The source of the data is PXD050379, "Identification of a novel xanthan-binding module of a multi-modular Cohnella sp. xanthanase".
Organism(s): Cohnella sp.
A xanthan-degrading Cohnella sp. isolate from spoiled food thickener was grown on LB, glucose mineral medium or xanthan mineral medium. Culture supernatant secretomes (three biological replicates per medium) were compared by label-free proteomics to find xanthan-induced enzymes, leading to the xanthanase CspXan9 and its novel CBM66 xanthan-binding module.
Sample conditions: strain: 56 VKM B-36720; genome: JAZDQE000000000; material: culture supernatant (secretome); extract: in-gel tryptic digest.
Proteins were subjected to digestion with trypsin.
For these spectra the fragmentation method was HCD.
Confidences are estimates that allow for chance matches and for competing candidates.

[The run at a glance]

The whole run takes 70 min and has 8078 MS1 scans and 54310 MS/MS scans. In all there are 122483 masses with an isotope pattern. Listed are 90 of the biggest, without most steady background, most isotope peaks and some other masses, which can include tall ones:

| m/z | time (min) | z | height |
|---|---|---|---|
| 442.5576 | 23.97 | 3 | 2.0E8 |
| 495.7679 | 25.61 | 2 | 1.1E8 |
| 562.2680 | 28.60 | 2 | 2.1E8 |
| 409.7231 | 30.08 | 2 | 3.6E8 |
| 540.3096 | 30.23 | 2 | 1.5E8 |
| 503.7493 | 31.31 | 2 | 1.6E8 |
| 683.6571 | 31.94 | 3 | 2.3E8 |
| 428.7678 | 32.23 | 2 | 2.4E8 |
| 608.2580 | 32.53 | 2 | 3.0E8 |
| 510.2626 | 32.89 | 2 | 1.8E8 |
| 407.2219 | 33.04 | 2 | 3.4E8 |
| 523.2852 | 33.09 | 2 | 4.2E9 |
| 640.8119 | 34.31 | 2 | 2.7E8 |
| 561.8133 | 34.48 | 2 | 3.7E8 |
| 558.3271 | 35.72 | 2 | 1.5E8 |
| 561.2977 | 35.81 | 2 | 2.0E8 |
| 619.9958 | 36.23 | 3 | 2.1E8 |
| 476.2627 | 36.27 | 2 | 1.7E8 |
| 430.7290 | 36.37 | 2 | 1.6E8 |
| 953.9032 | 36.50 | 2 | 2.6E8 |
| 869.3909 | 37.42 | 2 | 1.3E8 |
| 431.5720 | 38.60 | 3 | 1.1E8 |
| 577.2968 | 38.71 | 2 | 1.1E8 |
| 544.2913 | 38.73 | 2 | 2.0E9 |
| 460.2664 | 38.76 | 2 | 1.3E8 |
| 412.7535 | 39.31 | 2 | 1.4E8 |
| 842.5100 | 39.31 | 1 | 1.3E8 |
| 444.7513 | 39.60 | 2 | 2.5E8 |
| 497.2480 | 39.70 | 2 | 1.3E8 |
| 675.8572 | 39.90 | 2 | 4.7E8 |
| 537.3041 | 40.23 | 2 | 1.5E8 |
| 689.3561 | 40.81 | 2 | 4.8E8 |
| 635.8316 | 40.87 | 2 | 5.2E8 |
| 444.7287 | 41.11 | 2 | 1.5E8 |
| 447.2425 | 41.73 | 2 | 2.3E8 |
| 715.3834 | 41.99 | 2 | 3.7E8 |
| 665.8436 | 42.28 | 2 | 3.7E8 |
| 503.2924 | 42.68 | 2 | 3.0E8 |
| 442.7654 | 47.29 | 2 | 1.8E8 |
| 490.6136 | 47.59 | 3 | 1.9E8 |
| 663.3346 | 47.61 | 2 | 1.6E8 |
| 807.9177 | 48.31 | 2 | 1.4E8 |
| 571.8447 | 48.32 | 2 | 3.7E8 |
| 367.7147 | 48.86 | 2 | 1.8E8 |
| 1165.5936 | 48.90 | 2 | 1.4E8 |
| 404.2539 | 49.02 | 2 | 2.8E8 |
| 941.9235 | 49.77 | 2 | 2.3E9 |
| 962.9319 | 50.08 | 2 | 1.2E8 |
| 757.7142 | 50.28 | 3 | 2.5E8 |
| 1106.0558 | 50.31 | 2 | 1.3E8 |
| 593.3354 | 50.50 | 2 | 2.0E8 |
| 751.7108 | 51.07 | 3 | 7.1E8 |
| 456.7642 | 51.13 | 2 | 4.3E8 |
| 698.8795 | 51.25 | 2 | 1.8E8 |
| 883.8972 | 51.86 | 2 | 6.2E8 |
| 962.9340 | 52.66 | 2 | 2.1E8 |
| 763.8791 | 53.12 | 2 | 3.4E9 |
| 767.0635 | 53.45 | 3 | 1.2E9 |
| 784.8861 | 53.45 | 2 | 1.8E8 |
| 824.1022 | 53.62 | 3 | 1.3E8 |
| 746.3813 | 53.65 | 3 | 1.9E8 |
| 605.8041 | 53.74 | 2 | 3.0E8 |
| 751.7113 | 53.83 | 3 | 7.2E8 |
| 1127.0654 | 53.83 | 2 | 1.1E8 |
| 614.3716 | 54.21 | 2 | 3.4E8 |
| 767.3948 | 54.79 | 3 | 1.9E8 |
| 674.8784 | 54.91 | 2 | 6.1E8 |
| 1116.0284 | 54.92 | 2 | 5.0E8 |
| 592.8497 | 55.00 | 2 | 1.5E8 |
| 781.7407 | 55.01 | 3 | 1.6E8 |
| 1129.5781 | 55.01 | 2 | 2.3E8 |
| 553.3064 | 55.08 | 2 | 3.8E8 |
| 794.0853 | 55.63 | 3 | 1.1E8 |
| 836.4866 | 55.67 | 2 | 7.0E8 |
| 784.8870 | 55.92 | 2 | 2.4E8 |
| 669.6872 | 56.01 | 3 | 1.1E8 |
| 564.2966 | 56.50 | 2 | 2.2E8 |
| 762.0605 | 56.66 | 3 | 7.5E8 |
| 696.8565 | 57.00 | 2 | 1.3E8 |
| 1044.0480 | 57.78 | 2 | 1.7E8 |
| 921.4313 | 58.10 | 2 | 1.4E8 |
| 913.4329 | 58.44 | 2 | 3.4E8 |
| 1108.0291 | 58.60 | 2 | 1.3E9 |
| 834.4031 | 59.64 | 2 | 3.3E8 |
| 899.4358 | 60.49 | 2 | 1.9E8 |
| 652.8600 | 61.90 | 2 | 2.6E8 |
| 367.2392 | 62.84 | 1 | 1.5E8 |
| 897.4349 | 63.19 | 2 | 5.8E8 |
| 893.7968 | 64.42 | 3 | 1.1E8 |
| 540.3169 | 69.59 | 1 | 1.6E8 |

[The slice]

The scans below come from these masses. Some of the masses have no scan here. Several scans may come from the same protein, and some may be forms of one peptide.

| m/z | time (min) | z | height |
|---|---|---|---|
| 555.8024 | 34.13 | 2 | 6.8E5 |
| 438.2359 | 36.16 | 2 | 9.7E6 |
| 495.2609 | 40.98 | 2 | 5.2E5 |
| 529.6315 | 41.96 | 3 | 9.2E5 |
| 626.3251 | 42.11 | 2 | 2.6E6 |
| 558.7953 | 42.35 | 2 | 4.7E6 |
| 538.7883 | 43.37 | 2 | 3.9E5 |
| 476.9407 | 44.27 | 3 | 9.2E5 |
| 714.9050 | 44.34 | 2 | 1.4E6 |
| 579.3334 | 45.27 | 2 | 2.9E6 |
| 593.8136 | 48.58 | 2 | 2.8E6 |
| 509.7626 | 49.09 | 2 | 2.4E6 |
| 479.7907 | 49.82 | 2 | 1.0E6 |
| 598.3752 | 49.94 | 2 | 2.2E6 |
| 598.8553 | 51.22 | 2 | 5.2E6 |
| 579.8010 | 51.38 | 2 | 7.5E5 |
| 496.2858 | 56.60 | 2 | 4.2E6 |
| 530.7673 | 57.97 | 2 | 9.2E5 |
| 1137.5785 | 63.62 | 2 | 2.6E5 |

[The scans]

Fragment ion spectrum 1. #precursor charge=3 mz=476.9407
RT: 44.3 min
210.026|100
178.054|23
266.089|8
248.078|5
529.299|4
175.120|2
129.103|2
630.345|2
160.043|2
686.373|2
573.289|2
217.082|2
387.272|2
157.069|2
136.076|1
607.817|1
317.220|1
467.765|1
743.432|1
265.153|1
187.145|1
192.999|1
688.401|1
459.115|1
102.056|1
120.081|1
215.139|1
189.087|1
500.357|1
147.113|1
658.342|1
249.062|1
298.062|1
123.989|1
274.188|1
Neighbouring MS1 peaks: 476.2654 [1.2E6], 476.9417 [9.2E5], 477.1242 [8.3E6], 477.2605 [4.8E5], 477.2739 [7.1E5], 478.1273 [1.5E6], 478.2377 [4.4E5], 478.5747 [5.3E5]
ID: SEKEVLLTPDGLK
Confidence in the match: probable, 90%
Peak identities:
immonium E	102.06
y1-18	129.10
y1	147.11
a2	189.09
b2	217.08
y5^2+	265.15
y3	317.22
y5	529.30
b5	573.29
y6	630.35
b6	686.37
y7	743.43

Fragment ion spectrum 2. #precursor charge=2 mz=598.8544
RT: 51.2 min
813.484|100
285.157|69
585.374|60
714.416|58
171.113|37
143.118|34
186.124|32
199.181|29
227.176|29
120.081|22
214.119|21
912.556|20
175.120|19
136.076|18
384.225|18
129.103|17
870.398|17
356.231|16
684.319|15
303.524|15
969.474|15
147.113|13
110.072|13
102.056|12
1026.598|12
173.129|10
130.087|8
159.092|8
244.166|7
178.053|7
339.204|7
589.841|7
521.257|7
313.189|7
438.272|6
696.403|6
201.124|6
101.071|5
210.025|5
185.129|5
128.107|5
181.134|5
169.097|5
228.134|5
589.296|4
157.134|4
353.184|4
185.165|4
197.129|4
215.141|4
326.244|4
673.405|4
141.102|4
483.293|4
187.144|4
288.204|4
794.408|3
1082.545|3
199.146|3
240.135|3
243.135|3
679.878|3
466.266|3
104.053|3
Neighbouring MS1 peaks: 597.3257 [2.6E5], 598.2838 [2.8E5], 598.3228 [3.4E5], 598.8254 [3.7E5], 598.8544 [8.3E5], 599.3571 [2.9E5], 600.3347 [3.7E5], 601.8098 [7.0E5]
ID: GINVVEPSLIR
Confidence in the match: secure, 99%
Peak identities:
immonium E	102.06
a2	143.12
b2	171.11
internal-SL-28	173.13
y1	175.12
internal-NV-28	186.12
internal-VV	199.15
internal-LI-28	199.18
internal-SL	201.12
internal-NV	214.12
internal-LI	227.18
internal-IN	228.13
b3	285.16
y2	288.20
internal-NVV	313.19
a4	356.23
b4	384.23
b5-17	466.27
b5	483.29
y5	585.37
y6-18	696.40
y6	714.42
y7	813.48
y8	912.56
y9	1026.60

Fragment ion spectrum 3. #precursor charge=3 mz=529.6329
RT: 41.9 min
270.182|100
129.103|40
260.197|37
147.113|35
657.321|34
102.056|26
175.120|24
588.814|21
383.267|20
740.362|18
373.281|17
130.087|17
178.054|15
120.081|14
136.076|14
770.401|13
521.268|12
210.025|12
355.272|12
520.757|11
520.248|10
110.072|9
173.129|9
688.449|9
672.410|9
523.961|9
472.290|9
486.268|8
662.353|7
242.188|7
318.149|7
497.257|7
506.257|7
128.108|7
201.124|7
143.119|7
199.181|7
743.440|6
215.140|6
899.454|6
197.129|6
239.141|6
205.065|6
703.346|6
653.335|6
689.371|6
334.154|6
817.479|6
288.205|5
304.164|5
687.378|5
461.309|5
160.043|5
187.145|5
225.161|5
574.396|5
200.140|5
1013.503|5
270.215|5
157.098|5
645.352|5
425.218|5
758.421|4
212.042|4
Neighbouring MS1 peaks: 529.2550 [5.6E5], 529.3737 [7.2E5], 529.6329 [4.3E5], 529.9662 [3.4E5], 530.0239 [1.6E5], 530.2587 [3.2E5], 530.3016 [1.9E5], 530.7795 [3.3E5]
ID: no peptide assigned

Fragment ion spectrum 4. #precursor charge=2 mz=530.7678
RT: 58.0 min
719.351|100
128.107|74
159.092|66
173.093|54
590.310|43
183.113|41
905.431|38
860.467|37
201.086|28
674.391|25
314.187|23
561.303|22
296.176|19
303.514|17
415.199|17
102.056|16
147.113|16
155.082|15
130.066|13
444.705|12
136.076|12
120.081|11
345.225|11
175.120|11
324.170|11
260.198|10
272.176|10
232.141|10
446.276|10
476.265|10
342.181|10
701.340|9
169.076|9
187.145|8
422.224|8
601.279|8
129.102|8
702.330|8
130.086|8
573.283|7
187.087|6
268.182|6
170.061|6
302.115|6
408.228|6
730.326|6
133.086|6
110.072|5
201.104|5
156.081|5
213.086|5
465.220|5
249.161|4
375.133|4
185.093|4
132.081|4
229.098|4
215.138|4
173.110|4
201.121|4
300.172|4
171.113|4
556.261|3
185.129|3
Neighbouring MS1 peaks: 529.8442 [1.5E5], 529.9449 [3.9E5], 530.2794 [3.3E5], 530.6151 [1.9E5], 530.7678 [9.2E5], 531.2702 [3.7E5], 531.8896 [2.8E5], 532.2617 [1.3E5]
ID: [Acetyl]-LWENMIGR
Confidence in the match: probable, 85%
Peak identities:
immonium E	102.06
a1	128.11
immonium W	159.09
internal-IG	171.11
y1	175.12
y2	232.14
a2	314.19
b2-18	324.17
b2	342.18
y3	345.23
internal-ENM	375.13
y7-17^2+	444.71
y4	476.27
y5-17	573.28
y5	590.31
y6-18	701.34
y6-17	702.33
y6	719.35
y7	905.43

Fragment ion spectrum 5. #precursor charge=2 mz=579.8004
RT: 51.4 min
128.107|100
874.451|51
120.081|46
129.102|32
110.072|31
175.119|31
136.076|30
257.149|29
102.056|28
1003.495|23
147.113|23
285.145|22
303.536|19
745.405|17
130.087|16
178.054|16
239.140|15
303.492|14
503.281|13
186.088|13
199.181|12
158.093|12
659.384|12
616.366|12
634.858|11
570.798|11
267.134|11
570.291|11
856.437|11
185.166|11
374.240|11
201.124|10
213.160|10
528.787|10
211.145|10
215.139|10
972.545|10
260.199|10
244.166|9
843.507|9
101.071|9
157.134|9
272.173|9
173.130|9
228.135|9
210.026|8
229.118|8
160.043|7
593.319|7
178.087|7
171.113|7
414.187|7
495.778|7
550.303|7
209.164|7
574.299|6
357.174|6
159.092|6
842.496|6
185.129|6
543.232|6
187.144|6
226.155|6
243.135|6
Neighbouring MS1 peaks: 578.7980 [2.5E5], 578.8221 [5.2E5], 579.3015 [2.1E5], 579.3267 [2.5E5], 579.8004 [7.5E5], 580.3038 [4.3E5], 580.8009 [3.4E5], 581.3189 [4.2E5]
ID: [Acetyl]-LEEELENLK
Confidence in the match: favoured, 80%
Peak identities:
immonium E	102.06
a1	128.11
y1-18	129.10
y1-17	130.09
y1	147.11
a2	257.15
y2	260.20
b2-18	267.13
b2	285.15
internal-LEN	357.17
y3	374.24
b3	414.19
y4	503.28
b4	543.23
p-18^2+	570.80
y5	616.37
y6	745.41
y7-18	856.44
y7	874.45
y8	1003.50

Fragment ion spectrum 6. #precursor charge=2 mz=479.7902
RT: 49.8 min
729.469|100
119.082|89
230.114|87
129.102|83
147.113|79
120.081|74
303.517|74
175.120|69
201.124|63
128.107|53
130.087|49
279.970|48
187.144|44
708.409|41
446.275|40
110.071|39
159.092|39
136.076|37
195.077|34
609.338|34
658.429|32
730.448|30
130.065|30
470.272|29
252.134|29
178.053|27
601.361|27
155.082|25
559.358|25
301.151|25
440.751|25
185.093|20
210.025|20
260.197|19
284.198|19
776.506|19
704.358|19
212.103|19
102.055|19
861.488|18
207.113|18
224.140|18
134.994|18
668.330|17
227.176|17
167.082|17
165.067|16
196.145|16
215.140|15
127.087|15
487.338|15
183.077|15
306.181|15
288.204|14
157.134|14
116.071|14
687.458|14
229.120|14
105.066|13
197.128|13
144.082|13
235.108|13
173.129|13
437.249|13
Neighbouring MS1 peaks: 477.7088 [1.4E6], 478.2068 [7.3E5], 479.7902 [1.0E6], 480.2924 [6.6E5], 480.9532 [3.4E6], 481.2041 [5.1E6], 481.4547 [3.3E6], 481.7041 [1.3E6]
ID: TQAVIWLK
Confidence in the match: secure, 99%
Peak identities:
y1-18	129.10
y1-17	130.09
y1	147.11
immonium W	159.09
b2-18	212.10
b2	230.11
y2	260.20
internal-AVI	284.20
b3	301.15
y3	446.28
y4	559.36
y5	658.43
y6	729.47

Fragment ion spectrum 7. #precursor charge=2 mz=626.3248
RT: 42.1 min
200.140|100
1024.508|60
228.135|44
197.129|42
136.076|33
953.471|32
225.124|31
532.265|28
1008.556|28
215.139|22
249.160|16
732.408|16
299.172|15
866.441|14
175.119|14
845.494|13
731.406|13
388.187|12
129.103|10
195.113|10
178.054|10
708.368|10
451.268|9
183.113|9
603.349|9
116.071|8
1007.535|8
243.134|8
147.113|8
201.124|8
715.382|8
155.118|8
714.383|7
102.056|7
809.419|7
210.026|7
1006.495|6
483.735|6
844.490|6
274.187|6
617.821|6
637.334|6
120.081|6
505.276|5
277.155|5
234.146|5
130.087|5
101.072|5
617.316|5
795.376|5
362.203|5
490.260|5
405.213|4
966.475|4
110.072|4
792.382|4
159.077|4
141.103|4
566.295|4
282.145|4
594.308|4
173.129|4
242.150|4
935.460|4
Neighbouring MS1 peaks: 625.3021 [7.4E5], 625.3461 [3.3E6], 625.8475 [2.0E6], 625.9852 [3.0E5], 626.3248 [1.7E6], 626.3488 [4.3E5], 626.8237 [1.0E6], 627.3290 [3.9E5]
ID: NIASGTAADYIR
Confidence in the match: secure, 99%
Peak identities:
immonium Y	136.08
internal-AS	159.08
y1	175.12
a2	200.14
b2	228.14
internal-YI-28	249.16
internal-YI	277.16
b3-17	282.15
b3	299.17
y7^2+	405.21
y3	451.27
y4	566.30
p-18^2+	617.32
p-18^2+ iso1	617.82
y5	637.33
y6	708.37
y7	809.42
y8	866.44
y9-18	935.46
y9	953.47
y10-18	1006.50
y10	1024.51

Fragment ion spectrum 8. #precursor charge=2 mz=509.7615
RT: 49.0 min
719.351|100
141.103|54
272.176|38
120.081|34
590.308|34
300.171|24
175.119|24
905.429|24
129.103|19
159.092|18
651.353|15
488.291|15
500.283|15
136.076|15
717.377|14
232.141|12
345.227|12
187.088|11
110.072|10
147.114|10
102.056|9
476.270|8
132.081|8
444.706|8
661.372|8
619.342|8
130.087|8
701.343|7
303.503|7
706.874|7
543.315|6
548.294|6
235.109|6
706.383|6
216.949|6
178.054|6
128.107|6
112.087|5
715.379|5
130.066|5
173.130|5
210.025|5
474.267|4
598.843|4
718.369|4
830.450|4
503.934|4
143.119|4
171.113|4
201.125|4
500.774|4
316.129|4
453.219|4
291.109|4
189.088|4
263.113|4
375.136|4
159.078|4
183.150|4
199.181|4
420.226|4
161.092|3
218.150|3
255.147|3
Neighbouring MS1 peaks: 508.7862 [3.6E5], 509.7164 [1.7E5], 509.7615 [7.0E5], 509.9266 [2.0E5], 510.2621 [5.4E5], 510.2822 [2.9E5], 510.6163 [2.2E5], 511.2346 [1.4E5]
Relative to scan 4, the neutral mass is about 42.01 Da lighter. Recurring here: scan 4's y1, y2, y3, y4, y5, y6 and y7. Shifted by that mass: that scan's b2 to 300.17.
ID: LWENMIGR
Confidence in the match: secure, 99%
Peak identities:
immonium E	102.06
immonium R-17	112.09
internal-IG-28	143.12
immonium W	159.09
internal-IG	171.11
y1	175.12
y2	232.14
a2	272.18
b2	300.17
internal-WE	316.13
y3	345.23
internal-ENM	375.14
y7-17^2+	444.71
y7^2+	453.22
y4	476.27
y5	590.31
y6-18	701.34
y6	719.35
y7	905.43

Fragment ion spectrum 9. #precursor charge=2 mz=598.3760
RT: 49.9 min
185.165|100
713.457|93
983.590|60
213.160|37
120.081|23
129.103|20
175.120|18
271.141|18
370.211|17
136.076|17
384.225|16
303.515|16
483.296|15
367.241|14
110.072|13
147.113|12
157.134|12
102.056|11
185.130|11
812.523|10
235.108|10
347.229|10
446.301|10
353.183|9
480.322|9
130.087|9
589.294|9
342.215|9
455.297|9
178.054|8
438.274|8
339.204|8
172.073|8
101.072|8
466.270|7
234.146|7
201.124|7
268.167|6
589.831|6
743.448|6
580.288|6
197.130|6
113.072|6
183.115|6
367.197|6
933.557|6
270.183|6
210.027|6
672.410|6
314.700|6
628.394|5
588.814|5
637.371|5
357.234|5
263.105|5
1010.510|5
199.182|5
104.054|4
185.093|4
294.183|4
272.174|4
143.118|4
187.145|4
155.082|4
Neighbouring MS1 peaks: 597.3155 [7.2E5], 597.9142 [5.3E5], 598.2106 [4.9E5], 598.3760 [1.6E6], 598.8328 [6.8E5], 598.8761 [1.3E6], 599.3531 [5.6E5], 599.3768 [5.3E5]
ID: LVGNVPGIVISK
Confidence in the match: secure, 99%
Peak identities:
y1-18	129.10
y1-17	130.09
y1	147.11
internal-PG	155.08
internal-GN	172.07
internal-IS-18	183.12
a2	185.17
internal-VP	197.13
internal-IS	201.12
b2	213.16
y2	234.15
internal-PGI	268.17
b3	270.18
internal-VGN	271.14
y3	347.23
y7^2+	357.23
b4-17	367.20
internal-VGNV	370.21
b4	384.23
y4	446.30
a5	455.30
b5-17	466.27
internal-PGIVI	480.32
b5	483.30
b7	637.37
y7	713.46
y8	812.52
y10	983.59

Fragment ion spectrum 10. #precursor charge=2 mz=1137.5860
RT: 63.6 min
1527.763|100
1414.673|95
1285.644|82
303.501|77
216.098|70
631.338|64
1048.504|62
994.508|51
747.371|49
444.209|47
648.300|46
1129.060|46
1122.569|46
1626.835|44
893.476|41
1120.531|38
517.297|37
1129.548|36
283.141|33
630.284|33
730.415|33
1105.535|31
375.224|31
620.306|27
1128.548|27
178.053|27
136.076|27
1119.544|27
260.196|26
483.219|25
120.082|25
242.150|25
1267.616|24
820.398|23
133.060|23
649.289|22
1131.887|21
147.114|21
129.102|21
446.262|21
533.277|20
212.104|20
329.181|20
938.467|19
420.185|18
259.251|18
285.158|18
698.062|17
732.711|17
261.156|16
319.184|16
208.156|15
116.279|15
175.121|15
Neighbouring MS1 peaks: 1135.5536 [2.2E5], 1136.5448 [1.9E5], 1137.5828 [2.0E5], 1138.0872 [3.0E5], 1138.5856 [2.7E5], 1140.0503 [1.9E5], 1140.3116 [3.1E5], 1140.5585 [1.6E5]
ID: SGALDGFVLEYQTYVNAADLK
Confidence in the match: probable, 90%
Peak identities:
immonium F	120.08
y1-18	129.10
immonium Y	136.08
y1	147.11
b3	216.10
internal-GAL	242.15
y2	260.20
internal-VNA	285.16
b4	329.18
y3	375.22
b5	444.21
y4	446.26
b6-18	483.22
y5	517.30
a7	620.31
b7-18	630.28
y6	631.34
b7	648.30
y7	730.42
b8	747.37
y8	893.48
y9	994.51
y10-17	1105.54
y10	1122.57
p-18^2+	1128.55
p-17^2+	1129.06
y11-18	1267.62
y11	1285.64
y12	1414.67
y13	1527.76
y14	1626.84

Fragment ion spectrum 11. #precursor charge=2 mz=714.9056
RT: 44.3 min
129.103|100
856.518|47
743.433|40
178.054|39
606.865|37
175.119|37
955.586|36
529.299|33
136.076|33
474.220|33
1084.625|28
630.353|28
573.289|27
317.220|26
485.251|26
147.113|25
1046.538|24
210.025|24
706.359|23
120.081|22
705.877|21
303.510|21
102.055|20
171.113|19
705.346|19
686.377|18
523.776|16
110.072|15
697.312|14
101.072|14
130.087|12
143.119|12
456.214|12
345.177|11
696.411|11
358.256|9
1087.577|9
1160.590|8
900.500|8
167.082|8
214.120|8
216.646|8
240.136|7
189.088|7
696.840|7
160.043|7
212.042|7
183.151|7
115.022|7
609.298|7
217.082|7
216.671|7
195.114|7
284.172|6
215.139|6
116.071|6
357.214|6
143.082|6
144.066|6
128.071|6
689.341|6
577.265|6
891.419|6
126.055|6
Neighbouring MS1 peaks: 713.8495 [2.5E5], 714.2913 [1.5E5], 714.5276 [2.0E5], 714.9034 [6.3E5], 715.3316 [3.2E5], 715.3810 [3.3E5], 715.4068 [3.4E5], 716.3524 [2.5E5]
The same neutral mass as scan 1, in a different charge state and at about the same time. The peaks in common include that scan's b2, b5, b6, y1, y3, y5, y6 and y7.
ID: SEKEVLLTPDGLK
Confidence in the match: secure, 99%
Peak identities:
immonium E	102.06
y1-18	129.10
y1-17	130.09
y1	147.11
a2	189.09
b2	217.08
y3	317.22
b3	345.18
internal-KEV	357.21
b4-18	456.21
b4	474.22
y5	529.30
b5	573.29
y11^2+	606.87
y6	630.35
b6	686.38
y7	743.43
y8	856.52
b8	900.50
y9	955.59
y10	1084.63

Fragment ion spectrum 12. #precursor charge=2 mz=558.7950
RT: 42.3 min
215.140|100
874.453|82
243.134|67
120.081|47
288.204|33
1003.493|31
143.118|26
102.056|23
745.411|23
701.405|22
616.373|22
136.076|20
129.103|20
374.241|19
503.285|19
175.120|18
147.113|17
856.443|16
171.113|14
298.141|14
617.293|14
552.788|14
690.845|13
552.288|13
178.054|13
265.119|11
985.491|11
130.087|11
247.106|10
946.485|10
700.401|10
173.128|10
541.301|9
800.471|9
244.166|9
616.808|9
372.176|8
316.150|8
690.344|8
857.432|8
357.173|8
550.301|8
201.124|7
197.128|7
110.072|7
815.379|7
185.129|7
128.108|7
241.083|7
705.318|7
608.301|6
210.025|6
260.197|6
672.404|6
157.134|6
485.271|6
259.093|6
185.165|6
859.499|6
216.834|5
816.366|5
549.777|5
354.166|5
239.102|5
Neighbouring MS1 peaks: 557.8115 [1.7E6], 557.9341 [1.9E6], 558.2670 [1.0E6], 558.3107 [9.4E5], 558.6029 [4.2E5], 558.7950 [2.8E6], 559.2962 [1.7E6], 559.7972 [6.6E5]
ID: LEEELENLK
Confidence in the match: secure, 99%
Peak identities:
immonium E	102.06
y1-18	129.10
y1-17	130.09
y1	147.11
a2	215.14
internal-EE-18	241.08
b2	243.13
internal-EE	259.09
y2	260.20
b3-18	354.17
b3	372.18
y3	374.24
y4-18	485.27
y4	503.29
y5	616.37
y6	745.41
y7-18	856.44
y7-17	857.43
y7	874.45
y8-18	985.49
y8	1003.49

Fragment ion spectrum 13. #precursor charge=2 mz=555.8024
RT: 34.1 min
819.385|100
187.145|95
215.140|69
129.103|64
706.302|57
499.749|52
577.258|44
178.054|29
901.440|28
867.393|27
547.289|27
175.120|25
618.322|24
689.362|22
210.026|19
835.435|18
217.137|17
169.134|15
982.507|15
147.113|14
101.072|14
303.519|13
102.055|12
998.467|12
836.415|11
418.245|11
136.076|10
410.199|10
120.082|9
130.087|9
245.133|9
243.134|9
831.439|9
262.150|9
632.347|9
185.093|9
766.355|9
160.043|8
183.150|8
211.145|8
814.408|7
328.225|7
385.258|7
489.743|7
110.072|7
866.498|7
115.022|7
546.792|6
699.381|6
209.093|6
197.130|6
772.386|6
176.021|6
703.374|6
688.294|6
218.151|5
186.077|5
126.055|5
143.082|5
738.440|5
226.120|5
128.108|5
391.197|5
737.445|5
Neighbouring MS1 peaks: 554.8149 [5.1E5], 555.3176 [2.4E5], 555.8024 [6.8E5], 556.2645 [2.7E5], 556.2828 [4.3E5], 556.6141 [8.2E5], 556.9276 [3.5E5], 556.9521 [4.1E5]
ID: KFAEFAAQAK
Confidence in the match: probable, 90%
Peak identities:
immonium Q	101.07
immonium E	102.06
immonium F	120.08
y1-18	129.10
y1-17	130.09
y1	147.11
y2	218.15
p-18^2+	546.79
p-17^2+	547.29
y6-17	618.32
y8	835.44
y9	982.51

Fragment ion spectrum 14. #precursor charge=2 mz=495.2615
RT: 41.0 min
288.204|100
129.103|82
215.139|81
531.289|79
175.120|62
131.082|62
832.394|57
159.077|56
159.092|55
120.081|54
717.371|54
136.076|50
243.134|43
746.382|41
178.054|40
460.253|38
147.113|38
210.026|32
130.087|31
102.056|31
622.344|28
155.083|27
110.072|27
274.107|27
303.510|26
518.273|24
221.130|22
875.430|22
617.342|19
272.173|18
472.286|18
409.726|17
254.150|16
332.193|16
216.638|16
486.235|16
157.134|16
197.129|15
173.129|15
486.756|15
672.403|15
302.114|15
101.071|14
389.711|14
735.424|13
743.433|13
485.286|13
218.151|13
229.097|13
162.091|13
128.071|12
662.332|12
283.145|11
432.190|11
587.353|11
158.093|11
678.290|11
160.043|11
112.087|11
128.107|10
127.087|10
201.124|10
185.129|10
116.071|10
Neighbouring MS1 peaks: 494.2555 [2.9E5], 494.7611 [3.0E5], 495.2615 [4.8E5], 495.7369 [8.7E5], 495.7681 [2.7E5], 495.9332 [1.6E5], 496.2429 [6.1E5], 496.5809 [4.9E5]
ID: LEEVWNAK as its M+1 isotope
Confidence in the match: secure, 99%
Peak identities:
immonium E	102.06
y1-18	129.10
y1-17	130.09
y1	147.11
immonium W	159.09
y2-17	201.12
a2	215.14
y2	218.15
b2	243.13
y3	332.19
y4	518.27
y5	617.34
y6	746.38
y7	875.43

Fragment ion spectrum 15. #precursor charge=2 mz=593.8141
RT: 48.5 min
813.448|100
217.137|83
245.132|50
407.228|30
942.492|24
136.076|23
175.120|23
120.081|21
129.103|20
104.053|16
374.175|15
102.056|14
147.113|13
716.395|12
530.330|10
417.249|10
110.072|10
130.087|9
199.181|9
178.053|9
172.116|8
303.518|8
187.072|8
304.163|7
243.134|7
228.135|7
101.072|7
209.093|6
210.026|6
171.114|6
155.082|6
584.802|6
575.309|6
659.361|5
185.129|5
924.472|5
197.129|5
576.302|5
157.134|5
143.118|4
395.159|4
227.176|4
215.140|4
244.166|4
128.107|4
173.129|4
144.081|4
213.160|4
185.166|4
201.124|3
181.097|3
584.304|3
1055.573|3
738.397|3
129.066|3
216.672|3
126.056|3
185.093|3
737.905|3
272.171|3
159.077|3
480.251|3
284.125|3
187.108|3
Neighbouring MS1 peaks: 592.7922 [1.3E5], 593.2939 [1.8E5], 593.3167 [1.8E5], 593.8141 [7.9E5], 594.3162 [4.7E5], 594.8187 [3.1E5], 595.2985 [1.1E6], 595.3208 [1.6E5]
ID: MLEPGEIVE[Methyl]R
Confidence in the match: uncertain, 60%
Peak identities:
immonium E	102.06
immonium M	104.05
internal-PG	155.08
internal-GE-28	159.08
y1	175.12
internal-IV-28	185.17
internal-GE	187.07
internal-IV	213.16
internal-LE-28	215.14
a2	217.14
internal-LE	243.13
b2	245.13
internal-EPG	284.13
b3	374.18
y7^2+	407.23
y3	417.25
y4	530.33
p-18^2+	584.80
y6	716.40
y7	813.45
y8-18	924.47
y8	942.49
y9	1055.57

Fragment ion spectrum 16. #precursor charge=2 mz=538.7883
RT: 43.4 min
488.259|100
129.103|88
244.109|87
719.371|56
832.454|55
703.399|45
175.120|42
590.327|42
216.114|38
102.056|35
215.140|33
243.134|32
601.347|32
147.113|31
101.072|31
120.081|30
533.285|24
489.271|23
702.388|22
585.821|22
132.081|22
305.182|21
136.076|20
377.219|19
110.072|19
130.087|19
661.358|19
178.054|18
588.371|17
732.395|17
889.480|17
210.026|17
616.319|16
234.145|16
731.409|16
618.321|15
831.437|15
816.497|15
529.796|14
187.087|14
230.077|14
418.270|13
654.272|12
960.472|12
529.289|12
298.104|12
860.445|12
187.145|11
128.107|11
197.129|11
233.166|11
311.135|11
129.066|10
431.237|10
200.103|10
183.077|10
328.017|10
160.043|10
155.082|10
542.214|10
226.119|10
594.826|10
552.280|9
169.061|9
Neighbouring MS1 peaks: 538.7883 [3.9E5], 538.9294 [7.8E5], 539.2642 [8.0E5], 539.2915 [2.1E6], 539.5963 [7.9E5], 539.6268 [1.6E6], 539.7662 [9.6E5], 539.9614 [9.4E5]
ID: GWLETSQVR as its M+1 isotope
Confidence in the match: secure, 99%
Peak identities:
immonium Q	101.07
immonium E	102.06
y1	175.12
a2	216.11
b2	244.11
y5	590.33
y6	719.37
y7	832.45

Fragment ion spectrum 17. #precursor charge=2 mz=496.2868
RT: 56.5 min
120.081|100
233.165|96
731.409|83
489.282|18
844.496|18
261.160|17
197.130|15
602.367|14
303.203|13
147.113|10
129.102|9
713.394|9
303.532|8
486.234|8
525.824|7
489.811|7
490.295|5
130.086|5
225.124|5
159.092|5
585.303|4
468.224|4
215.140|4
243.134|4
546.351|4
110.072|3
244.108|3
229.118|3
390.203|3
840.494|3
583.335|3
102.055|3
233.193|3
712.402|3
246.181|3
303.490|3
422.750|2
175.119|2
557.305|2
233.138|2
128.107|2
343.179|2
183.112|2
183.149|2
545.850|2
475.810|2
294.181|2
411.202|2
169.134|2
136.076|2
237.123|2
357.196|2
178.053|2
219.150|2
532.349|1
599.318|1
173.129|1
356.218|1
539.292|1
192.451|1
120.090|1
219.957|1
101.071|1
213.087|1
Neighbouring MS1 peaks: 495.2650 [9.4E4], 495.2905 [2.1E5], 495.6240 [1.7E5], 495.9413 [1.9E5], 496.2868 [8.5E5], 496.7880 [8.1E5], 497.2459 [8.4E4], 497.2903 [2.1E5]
ID: FIELWGVK
Confidence in the match: secure, 99%
Peak identities:
immonium E	102.06
immonium F	120.08
y1-18	129.10
y1-17	130.09
y1	147.11
immonium W	159.09
internal-IE-28	215.14
internal-IE-18	225.12
a2	233.17
internal-IE	243.13
internal-WG	244.11
y2	246.18
b2	261.16
y3	303.20
internal-WGV	343.18
internal-IEL	356.22
b3	390.20
y7^2+	422.75
internal-ELWG	486.23
y4	489.28
y5	602.37
y6-18	713.39
y6	731.41
y7	844.50

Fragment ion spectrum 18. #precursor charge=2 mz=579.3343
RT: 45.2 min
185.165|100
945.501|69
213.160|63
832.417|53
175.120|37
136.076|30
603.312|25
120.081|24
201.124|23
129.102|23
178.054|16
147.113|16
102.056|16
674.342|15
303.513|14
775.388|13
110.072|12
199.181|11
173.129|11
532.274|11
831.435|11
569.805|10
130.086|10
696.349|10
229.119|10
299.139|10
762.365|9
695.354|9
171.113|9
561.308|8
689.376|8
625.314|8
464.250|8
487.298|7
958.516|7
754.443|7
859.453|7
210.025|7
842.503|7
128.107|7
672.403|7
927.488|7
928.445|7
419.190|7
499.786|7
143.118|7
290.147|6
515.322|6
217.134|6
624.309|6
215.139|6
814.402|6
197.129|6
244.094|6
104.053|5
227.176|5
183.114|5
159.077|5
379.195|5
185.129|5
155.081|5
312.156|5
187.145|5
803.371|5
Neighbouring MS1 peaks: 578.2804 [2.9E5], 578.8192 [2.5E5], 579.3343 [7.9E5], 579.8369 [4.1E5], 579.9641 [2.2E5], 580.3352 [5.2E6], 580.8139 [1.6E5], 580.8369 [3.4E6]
ID: VILGTAAIEDR
Confidence in the match: secure, 99%
Peak identities:
immonium E	102.06
internal-LG-28	143.12
internal-GT	159.08
internal-LG	171.11
y1	175.12
internal-AI	185.13
a2	185.17
internal-IL-28	199.18
b2	213.16
internal-IL	227.18
y2	290.15
y7-18^2+	379.20
y3	419.19
y9-18^2+	464.25
y4	532.27
y5	603.31
y6	674.34
y8-18	814.40
y8	832.42
y9-18	927.49
y9	945.50

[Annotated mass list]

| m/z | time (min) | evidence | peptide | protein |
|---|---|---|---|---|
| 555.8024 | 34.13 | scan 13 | KFAEFAAQAK | VWA domain-containing protein (A0ABT6TLJ3) |
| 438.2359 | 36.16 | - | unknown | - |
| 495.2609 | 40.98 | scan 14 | LEEVWNAK as its M+1 isotope | Metal-dependent carboxypeptidase (A0ABT6TFI9) |
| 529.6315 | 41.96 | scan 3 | unknown | - |
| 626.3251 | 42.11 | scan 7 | NIASGTAADYIR | VWA domain-containing protein (A0ABT6TLJ3) |
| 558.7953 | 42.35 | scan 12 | LEEELENLK | greA |
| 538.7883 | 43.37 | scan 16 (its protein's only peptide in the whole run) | GWLETSQVR as its M+1 isotope | hisA (rests on one peptide) |
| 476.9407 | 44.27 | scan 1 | SEKEVLLTPDGLK | greA |
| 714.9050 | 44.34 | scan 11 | SEKEVLLTPDGLK | greA |
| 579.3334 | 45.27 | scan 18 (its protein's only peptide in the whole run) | VILGTAAIEDR | hisA (rests on one peptide) |
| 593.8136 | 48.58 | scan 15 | MLEPGEIVE[Methyl]R (uncertain) | Metal-dependent carboxypeptidase (A0ABT6TFI9), if the peptide is right |
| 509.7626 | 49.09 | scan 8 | LWENMIGR | Metal-dependent carboxypeptidase (A0ABT6TFI9) |
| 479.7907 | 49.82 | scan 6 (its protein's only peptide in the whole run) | TQAVIWLK | LuxR family two component transcriptional regulator (A0A3D9I1N9) (rests on one peptide) |
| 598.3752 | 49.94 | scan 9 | LVGNVPGIVISK | VWA domain-containing protein (A0ABT6TLJ3) |
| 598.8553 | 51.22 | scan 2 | GINVVEPSLIR | Metal-dependent carboxypeptidase (A0ABT6TFI9) |
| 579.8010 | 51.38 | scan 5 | [Acetyl]-LEEELENLK (uncertain) | greA, if the peptide is right |
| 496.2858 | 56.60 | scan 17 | FIELWGVK | a variant or close relative of Metal-dependent carboxypeptidase (A0ABT6TFI9) |
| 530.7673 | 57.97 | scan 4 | [Acetyl]-LWENMIGR | Metal-dependent carboxypeptidase (A0ABT6TFI9) |
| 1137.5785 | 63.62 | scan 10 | SGALDGFVLEYQTYVNAADLK | VWA domain-containing protein (A0ABT6TLJ3) |

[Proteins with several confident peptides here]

- Scans 1, 11 and 12: 2 peptides of Transcription elongation factor GreA (greA, A0ABT6TT08, Cohnella hashimotonis). These scans cover residues 2-14 and 16-24 of its 158 residues. Scan 5 may belong here too.
- Scans 2, 4, 8, 14 and 17: 4 peptides of Metal-dependent carboxypeptidase (KB449_11495, A0ABT6TFI9, Cohnella hashimotonis) or of its close relatives. Scan 15 may belong here too.
- Scans 7, 9, 10 and 13: 4 peptides of VWA domain-containing protein (KB449_22280, A0ABT6TLJ3, Cohnella hashimotonis). These scans cover residues 138-149, 183-194, 282-302 and 334-343 of its 562 residues.
- Scans 16 and 18: 2 peptides of 1-(5-phosphoribosyl)-5-[(5-phosphoribosylamino)methylideneamino] imidazole-4-carboxamide isomerase (hisA, A0ABT6TPP7, Cohnella hashimotonis). These scans cover residues 103-113 and 142-150 of its 243 residues.